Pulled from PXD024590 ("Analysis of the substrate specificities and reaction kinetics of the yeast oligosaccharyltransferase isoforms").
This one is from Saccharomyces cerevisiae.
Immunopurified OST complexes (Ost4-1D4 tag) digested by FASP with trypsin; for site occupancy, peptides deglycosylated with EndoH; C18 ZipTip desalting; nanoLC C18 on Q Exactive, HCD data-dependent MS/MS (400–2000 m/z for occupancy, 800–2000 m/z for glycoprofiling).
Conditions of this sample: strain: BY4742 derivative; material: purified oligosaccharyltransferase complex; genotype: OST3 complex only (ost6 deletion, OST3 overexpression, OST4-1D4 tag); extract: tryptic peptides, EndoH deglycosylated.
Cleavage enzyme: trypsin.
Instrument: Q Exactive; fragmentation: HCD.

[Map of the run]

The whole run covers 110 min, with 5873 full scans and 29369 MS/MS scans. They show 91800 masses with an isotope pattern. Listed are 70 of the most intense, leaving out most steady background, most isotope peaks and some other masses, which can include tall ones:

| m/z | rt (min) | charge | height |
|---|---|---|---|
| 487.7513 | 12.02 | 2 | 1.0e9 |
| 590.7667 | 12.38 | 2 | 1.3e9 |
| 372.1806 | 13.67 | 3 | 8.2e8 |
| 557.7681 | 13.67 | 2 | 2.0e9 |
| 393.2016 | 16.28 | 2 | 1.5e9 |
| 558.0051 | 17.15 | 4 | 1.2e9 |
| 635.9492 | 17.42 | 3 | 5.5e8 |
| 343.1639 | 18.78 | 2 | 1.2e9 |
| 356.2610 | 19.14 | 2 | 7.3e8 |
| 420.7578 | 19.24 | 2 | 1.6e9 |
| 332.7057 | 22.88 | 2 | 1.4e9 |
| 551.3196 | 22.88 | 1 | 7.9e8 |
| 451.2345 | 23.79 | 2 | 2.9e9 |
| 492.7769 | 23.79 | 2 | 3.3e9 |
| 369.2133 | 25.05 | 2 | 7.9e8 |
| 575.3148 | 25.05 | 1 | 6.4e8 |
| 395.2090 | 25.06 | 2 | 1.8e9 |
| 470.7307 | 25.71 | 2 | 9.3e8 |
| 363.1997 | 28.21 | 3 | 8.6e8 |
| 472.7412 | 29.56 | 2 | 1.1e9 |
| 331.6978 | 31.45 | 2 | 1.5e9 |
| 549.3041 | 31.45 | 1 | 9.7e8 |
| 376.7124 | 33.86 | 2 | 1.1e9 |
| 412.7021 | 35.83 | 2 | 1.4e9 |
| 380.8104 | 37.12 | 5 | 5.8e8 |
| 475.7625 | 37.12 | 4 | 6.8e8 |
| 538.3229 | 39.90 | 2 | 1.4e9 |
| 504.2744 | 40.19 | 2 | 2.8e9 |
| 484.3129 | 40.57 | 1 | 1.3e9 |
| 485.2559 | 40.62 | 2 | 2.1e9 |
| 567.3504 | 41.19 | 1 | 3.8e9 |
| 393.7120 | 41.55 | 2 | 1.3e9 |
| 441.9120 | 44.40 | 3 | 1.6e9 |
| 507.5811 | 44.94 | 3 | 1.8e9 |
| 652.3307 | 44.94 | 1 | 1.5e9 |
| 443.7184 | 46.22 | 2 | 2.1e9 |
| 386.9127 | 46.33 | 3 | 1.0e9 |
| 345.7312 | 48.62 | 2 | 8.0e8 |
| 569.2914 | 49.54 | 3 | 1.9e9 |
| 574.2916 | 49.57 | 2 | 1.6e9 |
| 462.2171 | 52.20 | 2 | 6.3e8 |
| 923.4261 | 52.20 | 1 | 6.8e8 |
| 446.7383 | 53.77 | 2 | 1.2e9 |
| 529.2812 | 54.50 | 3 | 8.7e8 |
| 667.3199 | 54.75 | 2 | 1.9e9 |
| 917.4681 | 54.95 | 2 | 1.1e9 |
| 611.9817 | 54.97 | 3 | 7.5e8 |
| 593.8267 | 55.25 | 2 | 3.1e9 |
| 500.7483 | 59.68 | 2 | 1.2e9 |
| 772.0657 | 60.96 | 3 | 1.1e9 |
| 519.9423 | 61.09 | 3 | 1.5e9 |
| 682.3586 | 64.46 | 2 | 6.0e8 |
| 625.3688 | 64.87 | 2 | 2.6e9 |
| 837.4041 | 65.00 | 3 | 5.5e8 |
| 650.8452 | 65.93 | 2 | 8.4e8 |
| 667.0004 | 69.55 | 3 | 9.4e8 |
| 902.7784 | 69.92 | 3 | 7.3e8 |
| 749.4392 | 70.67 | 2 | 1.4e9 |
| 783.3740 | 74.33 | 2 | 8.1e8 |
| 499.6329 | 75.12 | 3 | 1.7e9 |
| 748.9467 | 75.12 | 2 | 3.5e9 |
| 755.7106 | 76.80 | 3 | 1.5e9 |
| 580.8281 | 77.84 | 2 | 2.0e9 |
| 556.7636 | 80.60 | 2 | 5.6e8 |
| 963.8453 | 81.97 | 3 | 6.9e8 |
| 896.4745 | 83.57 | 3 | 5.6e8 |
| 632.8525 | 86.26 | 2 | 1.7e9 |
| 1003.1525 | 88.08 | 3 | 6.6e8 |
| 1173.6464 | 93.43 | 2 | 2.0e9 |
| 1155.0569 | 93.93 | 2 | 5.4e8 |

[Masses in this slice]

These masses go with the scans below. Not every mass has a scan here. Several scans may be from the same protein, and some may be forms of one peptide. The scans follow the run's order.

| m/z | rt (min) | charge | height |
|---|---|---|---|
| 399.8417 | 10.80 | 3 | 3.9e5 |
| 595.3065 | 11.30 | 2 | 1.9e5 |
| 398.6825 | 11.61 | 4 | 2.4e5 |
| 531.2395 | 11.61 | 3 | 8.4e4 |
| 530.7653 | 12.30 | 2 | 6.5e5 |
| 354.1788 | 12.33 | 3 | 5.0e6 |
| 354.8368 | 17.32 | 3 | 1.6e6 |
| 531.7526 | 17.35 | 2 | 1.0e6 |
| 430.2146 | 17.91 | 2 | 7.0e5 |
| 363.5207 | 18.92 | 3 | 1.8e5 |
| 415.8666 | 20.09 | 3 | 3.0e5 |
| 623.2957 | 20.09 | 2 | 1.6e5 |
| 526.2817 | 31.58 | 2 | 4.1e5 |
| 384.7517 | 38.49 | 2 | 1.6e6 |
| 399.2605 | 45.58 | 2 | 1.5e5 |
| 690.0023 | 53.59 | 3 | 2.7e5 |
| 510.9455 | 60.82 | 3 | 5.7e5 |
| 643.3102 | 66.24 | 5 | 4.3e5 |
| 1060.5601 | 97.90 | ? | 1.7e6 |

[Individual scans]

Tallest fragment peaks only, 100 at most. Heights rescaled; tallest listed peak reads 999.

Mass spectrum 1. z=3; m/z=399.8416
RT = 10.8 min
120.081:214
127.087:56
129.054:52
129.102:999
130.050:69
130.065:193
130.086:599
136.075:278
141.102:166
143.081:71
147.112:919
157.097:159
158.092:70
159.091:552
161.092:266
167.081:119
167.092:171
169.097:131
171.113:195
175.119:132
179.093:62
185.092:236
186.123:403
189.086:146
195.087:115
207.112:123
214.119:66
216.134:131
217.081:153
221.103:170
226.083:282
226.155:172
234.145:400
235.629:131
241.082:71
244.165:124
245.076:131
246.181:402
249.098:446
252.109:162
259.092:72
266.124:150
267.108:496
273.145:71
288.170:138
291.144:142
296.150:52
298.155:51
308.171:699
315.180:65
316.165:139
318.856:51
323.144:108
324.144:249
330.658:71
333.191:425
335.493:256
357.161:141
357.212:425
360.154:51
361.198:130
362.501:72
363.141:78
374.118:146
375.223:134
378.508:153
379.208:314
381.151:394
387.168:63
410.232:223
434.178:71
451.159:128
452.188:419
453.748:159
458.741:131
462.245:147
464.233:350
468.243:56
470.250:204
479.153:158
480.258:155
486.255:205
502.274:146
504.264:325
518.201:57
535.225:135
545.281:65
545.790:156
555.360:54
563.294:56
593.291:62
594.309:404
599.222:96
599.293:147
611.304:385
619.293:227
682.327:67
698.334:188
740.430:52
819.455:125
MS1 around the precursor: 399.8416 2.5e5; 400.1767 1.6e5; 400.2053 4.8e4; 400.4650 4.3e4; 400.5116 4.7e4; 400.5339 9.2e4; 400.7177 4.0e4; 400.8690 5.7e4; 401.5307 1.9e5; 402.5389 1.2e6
Shortlist:
* (ac)-SHNAM(ox)EHWK (confidence 0.99)
Source protein: HSP70 co-chaperone SNL1 (SNL1, P40548)
Fragment annotation: y1+ at 147.11, y2+ at 333.19, y3+ at 470.25, y3++ at 235.63, y4+ at 599.29, b1+ at 130.05, b2+ at 267.11, b3+ at 381.15, b4+ at 452.19, b5+ at 599.22, y1-H2O+ at 129.10, y1-NH3+ at 130.09, y2-H2O+ at 315.18, y2-NH3+ at 316.17, y4-H2O++ at 291.14, y5-CH4SO+ at 682.33, b2-H2O+ at 249.10, b3-H2O+ at 363.14, b4-H2O+ at 434.18, b5-CH4SO+ at 535.23, p-CH4SO+++ at 378.51, internal HNA at 323.14, Imm-W at 159.09

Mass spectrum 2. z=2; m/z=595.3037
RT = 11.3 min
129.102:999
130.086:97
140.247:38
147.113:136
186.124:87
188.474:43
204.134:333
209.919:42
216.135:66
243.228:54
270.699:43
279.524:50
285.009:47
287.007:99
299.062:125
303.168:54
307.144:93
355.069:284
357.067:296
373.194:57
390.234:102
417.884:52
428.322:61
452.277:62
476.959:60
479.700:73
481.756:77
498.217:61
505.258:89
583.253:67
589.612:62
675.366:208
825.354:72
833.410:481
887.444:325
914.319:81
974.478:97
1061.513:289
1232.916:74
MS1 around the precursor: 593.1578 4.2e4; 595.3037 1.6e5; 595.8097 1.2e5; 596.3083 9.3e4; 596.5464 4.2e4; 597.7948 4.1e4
Shortlist:
* KSSPDAVDSVGK (confidence 0.90)
Source protein: Sterol O-acyltransferase 2 (ARE2, P53629)
Fragment annotation: y1+ at 147.11, y2+ at 204.13, y4+ at 390.23, y5+ at 505.26, y7+ at 675.37, y9+ at 887.44, y10+ at 974.48, y11+ at 1061.51, b2+ at 216.14, b3+ at 303.17, y1-H2O+ at 129.10, y1-NH3+ at 130.09, y2-H2O+ at 186.12, b5-NH3+ at 498.22

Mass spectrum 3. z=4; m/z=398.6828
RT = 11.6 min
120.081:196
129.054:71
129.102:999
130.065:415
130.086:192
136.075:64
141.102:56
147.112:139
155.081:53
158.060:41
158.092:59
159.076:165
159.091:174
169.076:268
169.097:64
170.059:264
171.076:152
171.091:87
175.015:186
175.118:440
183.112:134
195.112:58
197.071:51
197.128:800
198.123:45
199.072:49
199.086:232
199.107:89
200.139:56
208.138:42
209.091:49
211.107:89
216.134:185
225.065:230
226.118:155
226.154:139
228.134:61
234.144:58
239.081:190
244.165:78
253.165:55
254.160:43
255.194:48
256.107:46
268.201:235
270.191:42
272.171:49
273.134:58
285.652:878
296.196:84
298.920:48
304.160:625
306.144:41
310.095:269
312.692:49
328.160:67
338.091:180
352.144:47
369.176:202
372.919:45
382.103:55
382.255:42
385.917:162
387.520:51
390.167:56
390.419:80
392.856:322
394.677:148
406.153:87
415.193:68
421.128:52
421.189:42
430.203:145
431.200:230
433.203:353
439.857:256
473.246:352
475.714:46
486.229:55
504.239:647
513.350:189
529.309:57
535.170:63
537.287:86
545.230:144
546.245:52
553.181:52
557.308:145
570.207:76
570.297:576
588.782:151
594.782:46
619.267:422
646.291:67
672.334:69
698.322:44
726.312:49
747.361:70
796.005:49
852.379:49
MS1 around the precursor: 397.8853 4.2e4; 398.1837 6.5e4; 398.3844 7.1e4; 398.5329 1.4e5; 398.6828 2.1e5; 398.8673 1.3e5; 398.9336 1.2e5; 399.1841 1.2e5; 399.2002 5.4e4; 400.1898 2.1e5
Shortlist:
* NWDGRTDKDAEER (confidence 0.99)
Source protein: Sterol 24-C-methyltransferase ERG6 (ERG6, P25087)
Fragment annotation: y1+ at 175.12, y2+ at 304.16, y3+ at 433.20, y4+ at 504.24, y5+ at 619.27, y6+ at 747.36, y10++ at 588.78, y10+++ at 392.86, y11++ at 646.29, y11+++ at 431.20, y1-NH3+ at 158.09, y3-H2O+ at 415.19, y4-H2O+ at 486.23, a2+ at 273.13, internal DGRT at 430.20, Imm-W at 159.09

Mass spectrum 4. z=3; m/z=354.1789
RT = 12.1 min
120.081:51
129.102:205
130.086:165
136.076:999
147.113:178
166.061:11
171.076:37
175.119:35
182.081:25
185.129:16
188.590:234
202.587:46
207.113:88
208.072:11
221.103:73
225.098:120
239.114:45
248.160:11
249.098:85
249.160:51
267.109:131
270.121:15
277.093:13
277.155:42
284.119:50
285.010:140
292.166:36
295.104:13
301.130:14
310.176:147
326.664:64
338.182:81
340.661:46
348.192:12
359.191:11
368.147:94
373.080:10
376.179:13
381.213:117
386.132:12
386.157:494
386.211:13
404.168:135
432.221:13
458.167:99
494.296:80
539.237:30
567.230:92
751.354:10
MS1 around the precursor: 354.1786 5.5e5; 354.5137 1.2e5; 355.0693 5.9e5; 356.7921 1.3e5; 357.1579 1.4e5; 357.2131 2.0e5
Shortlist:
* HEHYLAYK (confidence 0.99)
Source protein: Sterol 24-C-methyltransferase ERG6 (ERG6, P25087)
Fragment annotation: y1+ at 147.11, y2+ at 310.18, y3+ at 381.21, y4+ at 494.30, b2+ at 267.11, b3+ at 404.17, b3++ at 202.59, b4+ at 567.23, b4++ at 284.12, b5++ at 340.66, b6+ at 751.35, b6++ at 376.18, y1-H2O+ at 129.10, y1-NH3+ at 130.09, y2-H2O+ at 292.17, b2-H2O+ at 249.10, b3-H2O+ at 386.16, a2+ at 239.11, a4+ at 539.24, internal LA at 185.13, internal YL-CO at 249.16, internal YL at 277.16, internal HY at 301.13, internal YLA at 348.19, Imm-Y at 136.08

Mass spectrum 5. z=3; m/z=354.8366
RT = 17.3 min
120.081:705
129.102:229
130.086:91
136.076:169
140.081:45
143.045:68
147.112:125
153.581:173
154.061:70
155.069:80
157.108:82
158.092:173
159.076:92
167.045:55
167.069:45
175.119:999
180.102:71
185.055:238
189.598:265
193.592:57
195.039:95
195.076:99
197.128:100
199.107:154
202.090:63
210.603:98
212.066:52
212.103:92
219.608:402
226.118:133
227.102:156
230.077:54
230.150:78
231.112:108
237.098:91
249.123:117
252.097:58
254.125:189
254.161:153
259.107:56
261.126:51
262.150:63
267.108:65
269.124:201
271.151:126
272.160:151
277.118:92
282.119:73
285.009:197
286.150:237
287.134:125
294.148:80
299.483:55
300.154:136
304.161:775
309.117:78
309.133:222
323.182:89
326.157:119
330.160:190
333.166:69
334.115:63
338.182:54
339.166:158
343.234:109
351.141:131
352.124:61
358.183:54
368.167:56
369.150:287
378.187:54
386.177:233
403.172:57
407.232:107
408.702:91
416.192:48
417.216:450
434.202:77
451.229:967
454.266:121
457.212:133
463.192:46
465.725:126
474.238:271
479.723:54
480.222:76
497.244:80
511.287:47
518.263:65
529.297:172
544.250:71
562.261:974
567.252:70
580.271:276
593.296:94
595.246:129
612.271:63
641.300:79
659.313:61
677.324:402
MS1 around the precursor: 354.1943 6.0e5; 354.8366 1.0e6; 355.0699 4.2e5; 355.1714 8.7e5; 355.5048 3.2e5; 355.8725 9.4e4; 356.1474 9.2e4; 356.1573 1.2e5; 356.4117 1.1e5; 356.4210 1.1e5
Shortlist:
* DNRPEFER (confidence 0.99)
Source protein: Ubiquitin-conjugating enzyme E2 7 (UBC7, Q02159)
Fragment annotation: y1+ at 175.12, y2+ at 304.16, y3+ at 451.23, y3++ at 226.12, y4+ at 580.27, y5+ at 677.32, y5++ at 339.17, y6++ at 417.22, y7++ at 474.24, b2+ at 230.08, b3+ at 386.18, b3++ at 193.59, b5+ at 612.27, y1-H2O+ at 157.11, y1-NH3+ at 158.09, y2-H2O+ at 286.15, y2-NH3+ at 287.13, y3-NH3+ at 434.20, y4-H2O+ at 562.26, y5-H2O+ at 659.31, y5-H2O++ at 330.16, y6-NH3++ at 408.70, y7-NH3++ at 465.73, b2-H2O+ at 212.07, b3-H2O+ at 368.17, b3-NH3+ at 369.15, b5-NH3+ at 595.25, a3+ at 358.18, internal PE-CO at 199.11, internal PE at 227.10, internal EF-CO at 249.12, internal RP at 254.16, internal EF-H2O at 259.11, internal NR at 271.15, internal EF at 277.12, internal NRPE at 497.24, Imm-F at 120.08

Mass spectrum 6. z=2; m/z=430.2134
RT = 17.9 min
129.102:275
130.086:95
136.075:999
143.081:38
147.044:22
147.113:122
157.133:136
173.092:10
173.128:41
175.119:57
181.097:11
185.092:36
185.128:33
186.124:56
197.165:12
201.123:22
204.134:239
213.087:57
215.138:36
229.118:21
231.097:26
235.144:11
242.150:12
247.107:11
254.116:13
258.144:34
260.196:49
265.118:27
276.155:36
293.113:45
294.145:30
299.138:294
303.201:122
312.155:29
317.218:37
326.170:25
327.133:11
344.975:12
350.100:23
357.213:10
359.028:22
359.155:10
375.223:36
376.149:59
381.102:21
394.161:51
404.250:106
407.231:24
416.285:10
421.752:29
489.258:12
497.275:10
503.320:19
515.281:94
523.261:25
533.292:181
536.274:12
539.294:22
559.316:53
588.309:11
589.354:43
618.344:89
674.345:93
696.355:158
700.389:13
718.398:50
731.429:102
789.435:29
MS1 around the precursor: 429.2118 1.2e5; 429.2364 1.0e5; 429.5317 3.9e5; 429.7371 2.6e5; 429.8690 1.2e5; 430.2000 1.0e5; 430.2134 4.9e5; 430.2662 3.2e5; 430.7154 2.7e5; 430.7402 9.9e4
Shortlist:
* YYETVGK (confidence 0.99)
Source protein: Altered inheritance of mitochondria protein 36, mitochondrial (AIM36, Q03798)
Fragment annotation: y1+ at 147.11, y2+ at 204.13, y3+ at 303.20, y4+ at 404.25, y5+ at 533.29, y6+ at 696.36, b2+ at 327.13, y1-H2O+ at 129.10, y1-NH3+ at 130.09, y2-H2O+ at 186.12, y5-H2O+ at 515.28, y5-H2O++ at 258.14, a2+ at 299.14, internal TV-CO at 173.13, internal TV at 201.12, internal ET-H2O at 213.09, internal ET at 231.10, internal YE-CO at 265.12, internal YE at 293.11, internal YET-H2O at 376.15, internal YET at 394.16, Imm-Y at 136.08
Apparently also in the isolation window: AAETLVEK/2 at m/z 430.74, with b2+ at 143.08, y2+ at 276.16, y3+ at 375.22, y5+ at 589.35, y6+ at 718.40, y7+ at 789.44

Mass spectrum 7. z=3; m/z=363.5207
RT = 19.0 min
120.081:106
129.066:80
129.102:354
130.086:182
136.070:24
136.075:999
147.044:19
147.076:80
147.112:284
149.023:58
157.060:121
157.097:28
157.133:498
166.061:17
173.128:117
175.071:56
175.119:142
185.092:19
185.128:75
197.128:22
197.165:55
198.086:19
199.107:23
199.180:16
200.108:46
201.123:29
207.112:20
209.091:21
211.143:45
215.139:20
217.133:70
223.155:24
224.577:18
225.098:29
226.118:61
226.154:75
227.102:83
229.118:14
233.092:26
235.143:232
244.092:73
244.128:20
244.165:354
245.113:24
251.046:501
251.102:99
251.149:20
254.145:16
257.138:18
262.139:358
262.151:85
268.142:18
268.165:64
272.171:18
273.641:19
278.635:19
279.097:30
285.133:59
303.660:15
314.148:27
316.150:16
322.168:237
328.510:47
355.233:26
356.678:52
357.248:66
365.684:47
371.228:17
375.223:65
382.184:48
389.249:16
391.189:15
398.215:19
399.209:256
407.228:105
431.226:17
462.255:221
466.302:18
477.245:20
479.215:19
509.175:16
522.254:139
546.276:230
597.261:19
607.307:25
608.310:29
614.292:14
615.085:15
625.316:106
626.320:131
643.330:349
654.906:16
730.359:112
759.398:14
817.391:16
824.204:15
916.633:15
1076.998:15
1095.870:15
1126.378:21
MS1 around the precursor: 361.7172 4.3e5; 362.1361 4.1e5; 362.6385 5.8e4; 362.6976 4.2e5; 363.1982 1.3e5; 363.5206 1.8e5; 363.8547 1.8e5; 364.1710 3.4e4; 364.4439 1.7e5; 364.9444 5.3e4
Shortlist:
* AISSSPFHSR (confidence 0.99)
Source protein: Maintenance of telomere capping protein 5 (MTC5, Q03897)
Fragment annotation: y1+ at 175.12, y2+ at 262.15, y3+ at 399.21, y3++ at 200.11, y4+ at 546.28, y4++ at 273.64, y5+ at 643.33, y5++ at 322.17, y6+ at 730.36, y6++ at 365.68, y7+ at 817.39, b2+ at 185.13, y3-NH3+ at 382.18, y5-H2O+ at 625.32, y6-H2O++ at 356.68, a2+ at 157.13, a3+ at 244.17, Imm-F at 120.08

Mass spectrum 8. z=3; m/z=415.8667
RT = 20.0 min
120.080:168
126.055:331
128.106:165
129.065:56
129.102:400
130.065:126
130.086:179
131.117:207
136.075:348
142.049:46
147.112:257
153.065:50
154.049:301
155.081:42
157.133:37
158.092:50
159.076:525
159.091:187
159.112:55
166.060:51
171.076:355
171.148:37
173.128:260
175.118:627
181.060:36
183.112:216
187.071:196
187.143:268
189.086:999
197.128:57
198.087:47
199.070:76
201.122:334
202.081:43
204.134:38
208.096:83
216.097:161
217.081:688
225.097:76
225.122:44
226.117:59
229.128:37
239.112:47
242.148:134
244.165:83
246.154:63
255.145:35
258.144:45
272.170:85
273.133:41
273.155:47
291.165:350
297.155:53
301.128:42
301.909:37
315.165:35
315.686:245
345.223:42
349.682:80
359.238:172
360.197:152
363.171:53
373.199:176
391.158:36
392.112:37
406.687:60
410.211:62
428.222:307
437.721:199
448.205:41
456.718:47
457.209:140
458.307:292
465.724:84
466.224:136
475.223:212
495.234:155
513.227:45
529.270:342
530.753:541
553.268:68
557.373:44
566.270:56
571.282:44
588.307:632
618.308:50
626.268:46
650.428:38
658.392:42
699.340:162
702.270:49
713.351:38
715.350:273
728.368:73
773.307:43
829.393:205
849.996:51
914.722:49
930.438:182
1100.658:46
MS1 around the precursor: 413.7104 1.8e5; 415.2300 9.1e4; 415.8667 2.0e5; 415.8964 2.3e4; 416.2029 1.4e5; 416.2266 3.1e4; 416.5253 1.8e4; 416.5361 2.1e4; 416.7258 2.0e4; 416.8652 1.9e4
Shortlist:
* SEVTNWTHSGK (confidence 0.99)
Source protein: Protein transport protein DSL1 (DSL1, P53847)
Fragment annotation: y1+ at 147.11, y2+ at 204.13, y3+ at 291.17, y4+ at 428.22, y5+ at 529.27, y6+ at 715.35, y7+ at 829.39, y8+ at 930.44, y8++ at 465.72, b2+ at 217.08, y1-H2O+ at 129.10, y1-NH3+ at 130.09, y3-H2O+ at 273.16, y4-H2O+ at 410.21, y7-NH3++ at 406.69, y8-H2O++ at 456.72, y8-NH3++ at 457.21, b2-H2O+ at 199.07, b5-H2O+ at 513.23, a2+ at 189.09, internal VTN-H2O at 297.16, internal VTN at 315.17, Imm-W at 159.09

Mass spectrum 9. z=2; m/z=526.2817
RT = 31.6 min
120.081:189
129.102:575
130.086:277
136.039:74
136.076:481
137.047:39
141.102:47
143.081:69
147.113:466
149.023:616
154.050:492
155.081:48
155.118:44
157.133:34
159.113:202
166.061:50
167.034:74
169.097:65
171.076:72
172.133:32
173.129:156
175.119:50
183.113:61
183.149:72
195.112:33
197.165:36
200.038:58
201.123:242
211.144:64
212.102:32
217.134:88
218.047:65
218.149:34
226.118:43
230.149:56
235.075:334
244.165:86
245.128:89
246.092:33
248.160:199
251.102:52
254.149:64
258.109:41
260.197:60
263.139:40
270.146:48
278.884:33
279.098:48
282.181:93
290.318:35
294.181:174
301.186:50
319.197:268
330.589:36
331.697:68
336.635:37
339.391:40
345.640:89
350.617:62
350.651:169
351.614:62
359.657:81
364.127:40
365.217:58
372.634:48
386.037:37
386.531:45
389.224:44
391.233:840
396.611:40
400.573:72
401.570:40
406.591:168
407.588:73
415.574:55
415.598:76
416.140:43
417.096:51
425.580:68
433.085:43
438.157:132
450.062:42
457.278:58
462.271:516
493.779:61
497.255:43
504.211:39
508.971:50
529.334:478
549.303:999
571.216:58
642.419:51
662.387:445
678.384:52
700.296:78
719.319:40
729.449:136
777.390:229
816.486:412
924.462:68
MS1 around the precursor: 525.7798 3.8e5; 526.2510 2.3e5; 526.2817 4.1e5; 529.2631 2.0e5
Shortlist:
* SM(ox)SSLPIATK as its M+1 isotope (confidence 0.99)
Source protein: Protein ZRG17 (ZRG17, P53735)
Fragment annotation: y1+ at 147.11, y2+ at 248.16, y3+ at 319.20, y5+ at 529.33, y6+ at 642.42, y7+ at 729.45, y8+ at 816.49, b2+ at 235.08, y1-H2O+ at 129.10, y1-NH3+ at 130.09, y2-H2O+ at 230.15, y3-H2O+ at 301.19, b2-CH4SO+ at 171.08, b3-CH4SO+ at 258.11, b5-H2O+ at 504.21, p-CH4SO++ at 493.78, internal PIA at 282.18

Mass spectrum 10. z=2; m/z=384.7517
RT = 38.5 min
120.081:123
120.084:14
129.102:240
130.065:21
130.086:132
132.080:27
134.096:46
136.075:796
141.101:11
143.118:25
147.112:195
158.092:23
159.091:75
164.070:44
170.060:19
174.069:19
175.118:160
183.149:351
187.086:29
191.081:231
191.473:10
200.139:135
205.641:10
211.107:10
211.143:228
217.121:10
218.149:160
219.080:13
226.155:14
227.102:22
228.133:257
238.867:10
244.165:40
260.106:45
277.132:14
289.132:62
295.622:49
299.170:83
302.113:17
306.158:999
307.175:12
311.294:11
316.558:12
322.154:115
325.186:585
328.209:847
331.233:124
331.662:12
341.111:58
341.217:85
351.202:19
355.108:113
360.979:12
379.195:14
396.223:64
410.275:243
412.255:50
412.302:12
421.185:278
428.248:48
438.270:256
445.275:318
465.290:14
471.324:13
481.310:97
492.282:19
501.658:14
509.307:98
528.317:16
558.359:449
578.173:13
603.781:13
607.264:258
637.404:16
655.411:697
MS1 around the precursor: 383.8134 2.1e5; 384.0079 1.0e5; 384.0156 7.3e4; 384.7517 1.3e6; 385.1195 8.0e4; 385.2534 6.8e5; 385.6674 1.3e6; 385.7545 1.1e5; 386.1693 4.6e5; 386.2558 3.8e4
Shortlist:
* IPLNIAK (confidence 0.99)
Source protein: Protein ZRG17 (ZRG17, P53735)
Fragment annotation: y1+ at 147.11, y2+ at 218.15, y3+ at 331.23, y4+ at 445.28, y5+ at 558.36, y6+ at 655.41, y6++ at 328.21, b2+ at 211.14, b4+ at 438.27, y1-H2O+ at 129.10, y1-NH3+ at 130.09, y2-H2O+ at 200.14, y4-NH3+ at 428.25, a2+ at 183.15, a4+ at 410.28, internal NIA at 299.17, internal PLN at 325.19, internal LNI at 341.22, internal LNIA at 412.26, internal PLNIA at 509.31

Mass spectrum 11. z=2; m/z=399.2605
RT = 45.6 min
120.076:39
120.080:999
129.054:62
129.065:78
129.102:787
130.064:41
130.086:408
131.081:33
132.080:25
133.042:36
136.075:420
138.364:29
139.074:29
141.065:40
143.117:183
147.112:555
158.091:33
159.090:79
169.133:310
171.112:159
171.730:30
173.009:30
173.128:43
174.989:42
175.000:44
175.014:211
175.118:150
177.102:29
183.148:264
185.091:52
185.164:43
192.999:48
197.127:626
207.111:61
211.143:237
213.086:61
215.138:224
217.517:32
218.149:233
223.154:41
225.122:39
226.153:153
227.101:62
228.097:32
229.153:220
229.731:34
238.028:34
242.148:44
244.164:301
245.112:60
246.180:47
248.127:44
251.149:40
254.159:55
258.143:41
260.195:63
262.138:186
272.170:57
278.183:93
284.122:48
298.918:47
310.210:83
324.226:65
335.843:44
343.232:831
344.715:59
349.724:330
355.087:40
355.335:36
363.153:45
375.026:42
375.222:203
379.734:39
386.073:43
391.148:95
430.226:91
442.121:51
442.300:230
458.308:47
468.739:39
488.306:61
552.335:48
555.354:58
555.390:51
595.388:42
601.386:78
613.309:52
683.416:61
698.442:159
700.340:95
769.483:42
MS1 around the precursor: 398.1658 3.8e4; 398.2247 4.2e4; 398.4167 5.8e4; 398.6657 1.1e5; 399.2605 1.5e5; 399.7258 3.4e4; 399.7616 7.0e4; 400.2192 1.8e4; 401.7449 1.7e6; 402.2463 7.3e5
Shortlist:
* VPLIIDK (confidence 0.99)
Source protein: Coenzyme A biosynthesis protein 3 (CAB3, P36076)
Fragment annotation: y1+ at 147.11, y2+ at 262.14, y3+ at 375.22, y4+ at 488.31, y5+ at 601.39, y6+ at 698.44, y6++ at 349.72, b2+ at 197.13, b3+ at 310.21, y1-H2O+ at 129.10, y1-NH3+ at 130.09, y2-NH3+ at 245.11, a2+ at 169.13, internal PLI at 324.23, internal PLIID at 552.34

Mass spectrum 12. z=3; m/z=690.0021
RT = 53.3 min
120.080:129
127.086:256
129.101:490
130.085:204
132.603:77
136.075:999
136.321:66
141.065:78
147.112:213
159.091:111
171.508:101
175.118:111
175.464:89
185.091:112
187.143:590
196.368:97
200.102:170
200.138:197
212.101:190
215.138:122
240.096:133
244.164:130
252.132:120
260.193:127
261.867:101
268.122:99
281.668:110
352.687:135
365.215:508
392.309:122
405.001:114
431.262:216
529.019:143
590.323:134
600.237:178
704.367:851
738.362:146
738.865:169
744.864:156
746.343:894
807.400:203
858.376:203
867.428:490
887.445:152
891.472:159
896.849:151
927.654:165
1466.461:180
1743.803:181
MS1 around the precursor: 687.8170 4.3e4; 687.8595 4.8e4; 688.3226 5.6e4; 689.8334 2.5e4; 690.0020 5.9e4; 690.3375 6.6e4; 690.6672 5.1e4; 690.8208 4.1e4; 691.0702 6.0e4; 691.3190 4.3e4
Shortlist:
* (cam)-PPLPQNYAQQQPSNWDK (confidence 0.40)
* something else (confidence 0.60)
Source protein: Protein MGR2 (MGR2, Q02889), if the peptide is right
Fragment annotation: y1+ at 147.11, y6+ at 746.34, b2+ at 252.13, b3+ at 365.22, b5+ at 590.32, b6+ at 704.37, b7+ at 867.43, y1-H2O+ at 129.10, y1-NH3+ at 130.09, a1+ at 127.09, internal PS at 185.09, internal AQ at 200.10, internal PSNWD at 600.24, Imm-Y at 136.08, Imm-W at 159.09

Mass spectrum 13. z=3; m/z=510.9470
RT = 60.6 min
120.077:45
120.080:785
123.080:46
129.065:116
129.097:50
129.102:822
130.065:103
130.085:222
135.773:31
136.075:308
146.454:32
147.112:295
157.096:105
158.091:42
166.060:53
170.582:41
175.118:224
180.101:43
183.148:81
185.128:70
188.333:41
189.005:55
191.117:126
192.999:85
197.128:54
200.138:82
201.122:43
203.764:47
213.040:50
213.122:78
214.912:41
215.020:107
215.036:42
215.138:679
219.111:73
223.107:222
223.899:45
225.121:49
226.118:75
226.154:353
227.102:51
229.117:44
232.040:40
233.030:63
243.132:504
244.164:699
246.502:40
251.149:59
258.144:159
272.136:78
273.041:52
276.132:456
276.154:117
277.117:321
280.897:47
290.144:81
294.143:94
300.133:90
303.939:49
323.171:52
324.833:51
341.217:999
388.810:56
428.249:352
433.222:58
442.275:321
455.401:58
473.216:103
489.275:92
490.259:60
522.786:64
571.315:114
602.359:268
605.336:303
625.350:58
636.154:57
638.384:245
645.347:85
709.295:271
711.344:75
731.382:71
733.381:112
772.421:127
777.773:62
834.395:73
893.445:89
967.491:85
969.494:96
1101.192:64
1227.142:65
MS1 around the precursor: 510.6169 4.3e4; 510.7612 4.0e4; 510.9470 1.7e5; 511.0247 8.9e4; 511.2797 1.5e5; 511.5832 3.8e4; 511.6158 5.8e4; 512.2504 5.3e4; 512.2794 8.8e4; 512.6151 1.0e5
Shortlist:
* LEFPKDYPLSPPK (confidence 0.99)
Source protein: Ubiquitin-conjugating enzyme E2 7 (UBC7, Q02159)
Fragment annotation: y1+ at 147.11, y2+ at 244.16, y3+ at 341.22, y4+ at 428.25, y6+ at 638.38, y9++ at 522.79, y10++ at 571.32, b2+ at 243.13, b7+ at 893.45, y1-H2O+ at 129.10, y1-NH3+ at 130.09, y2-H2O+ at 226.15, b2-H2O+ at 225.12, a2+ at 215.14, internal LS at 201.12, internal EF at 277.12, Imm-F at 120.08, Imm-Y at 136.08

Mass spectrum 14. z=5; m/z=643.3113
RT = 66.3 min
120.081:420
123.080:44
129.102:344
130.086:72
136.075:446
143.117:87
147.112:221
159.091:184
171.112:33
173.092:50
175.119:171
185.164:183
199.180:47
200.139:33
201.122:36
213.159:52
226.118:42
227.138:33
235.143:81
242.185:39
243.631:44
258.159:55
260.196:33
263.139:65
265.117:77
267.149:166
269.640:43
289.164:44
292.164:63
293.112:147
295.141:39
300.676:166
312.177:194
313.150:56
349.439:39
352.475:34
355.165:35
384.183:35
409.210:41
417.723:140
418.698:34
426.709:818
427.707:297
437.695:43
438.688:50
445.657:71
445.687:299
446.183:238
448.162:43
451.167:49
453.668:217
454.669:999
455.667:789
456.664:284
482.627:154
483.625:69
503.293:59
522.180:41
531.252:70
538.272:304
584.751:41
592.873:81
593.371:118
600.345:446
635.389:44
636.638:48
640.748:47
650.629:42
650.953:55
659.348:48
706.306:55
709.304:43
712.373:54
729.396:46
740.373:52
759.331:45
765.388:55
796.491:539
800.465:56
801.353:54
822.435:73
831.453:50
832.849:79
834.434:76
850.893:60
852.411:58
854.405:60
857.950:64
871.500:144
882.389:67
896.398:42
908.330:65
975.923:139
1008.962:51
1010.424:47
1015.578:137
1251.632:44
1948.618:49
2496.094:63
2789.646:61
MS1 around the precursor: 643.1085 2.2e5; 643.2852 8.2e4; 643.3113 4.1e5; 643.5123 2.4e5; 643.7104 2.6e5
Shortlist:
* VLKPGGTFAVYEWVM(ox)TDKYDENNPEHR as its M+1 isotope (confidence 0.90)
Source protein: Sterol 24-C-methyltransferase ERG6 (ERG6, P25087)
Fragment annotation: y1+ at 175.12, y2+ at 312.18, y4+ at 538.27, y4++ at 269.64, y8+ at 1010.42, y12++ at 759.33, y13++ at 832.85, y14++ at 882.39, b2+ at 213.16, b8+ at 800.47, b9+ at 871.50, b7-H2O+ at 635.39, a2+ at 185.16, internal PGGT at 313.15, internal YDEN at 522.18, internal PGGTFA at 531.25, Imm-F at 120.08, Imm-Y at 136.08, Imm-W at 159.09

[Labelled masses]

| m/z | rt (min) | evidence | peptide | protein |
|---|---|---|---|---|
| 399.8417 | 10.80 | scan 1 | (ac)-SHNAM(ox)EHWK | SNL1 |
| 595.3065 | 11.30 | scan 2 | KSSPDAVDSVGK | ARE2 |
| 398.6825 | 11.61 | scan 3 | NWDGRTDKDAEER | ERG6 |
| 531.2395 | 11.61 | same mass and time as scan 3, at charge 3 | NWDGRTDKDAEER | ERG6 |
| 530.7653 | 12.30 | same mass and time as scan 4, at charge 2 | HEHYLAYK | ERG6 |
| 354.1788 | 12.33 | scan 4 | HEHYLAYK | ERG6 |
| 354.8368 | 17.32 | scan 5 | DNRPEFER | UBC7 |
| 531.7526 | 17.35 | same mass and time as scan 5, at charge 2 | DNRPEFER | UBC7 |
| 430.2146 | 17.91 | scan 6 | YYETVGK | AIM36 |
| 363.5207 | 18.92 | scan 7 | AISSSPFHSR | MTC5 |
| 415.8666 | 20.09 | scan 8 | SEVTNWTHSGK | DSL1 |
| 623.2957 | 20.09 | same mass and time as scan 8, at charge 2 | SEVTNWTHSGK | DSL1 |
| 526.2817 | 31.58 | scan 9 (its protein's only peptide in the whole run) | SM(ox)SSLPIATK as its M+1 isotope | ZRG17 (rests on one peptide) |
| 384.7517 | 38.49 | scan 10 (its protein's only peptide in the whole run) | IPLNIAK | ZRG17 (rests on one peptide) |
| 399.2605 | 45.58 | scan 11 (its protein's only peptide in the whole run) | VPLIIDK | CAB3 (rests on one peptide) |
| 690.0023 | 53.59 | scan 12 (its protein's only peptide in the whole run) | (cam)-PPLPQNYAQQQPSNWDK (only a guess) | MGR2, if the peptide is right (rests on one peptide) |
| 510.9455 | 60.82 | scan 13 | LEFPKDYPLSPPK | UBC7 |
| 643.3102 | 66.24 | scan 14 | VLKPGGTFAVYEWVM(ox)TDKYDENNPEHR as its M+1 isotope | ERG6 |
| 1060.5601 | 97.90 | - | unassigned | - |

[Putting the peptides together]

- Scans 3, 4 and 14: 3 peptides of Sterol 24-C-methyltransferase ERG6 (ERG6, P25087). These scans cover residues 49-61, 107-114 and 213-239 of its 383 residues.
- Scans 5 and 13: 2 peptides of Ubiquitin-conjugating enzyme E2 7 (UBC7, Q02159). These scans cover residues 58-70 and 146-153 of its 165 residues.
- Scans 9 and 10: 2 peptides of Protein ZRG17 (ZRG17, P53735). These scans cover residues 201-207 and 496-505 of its 605 residues.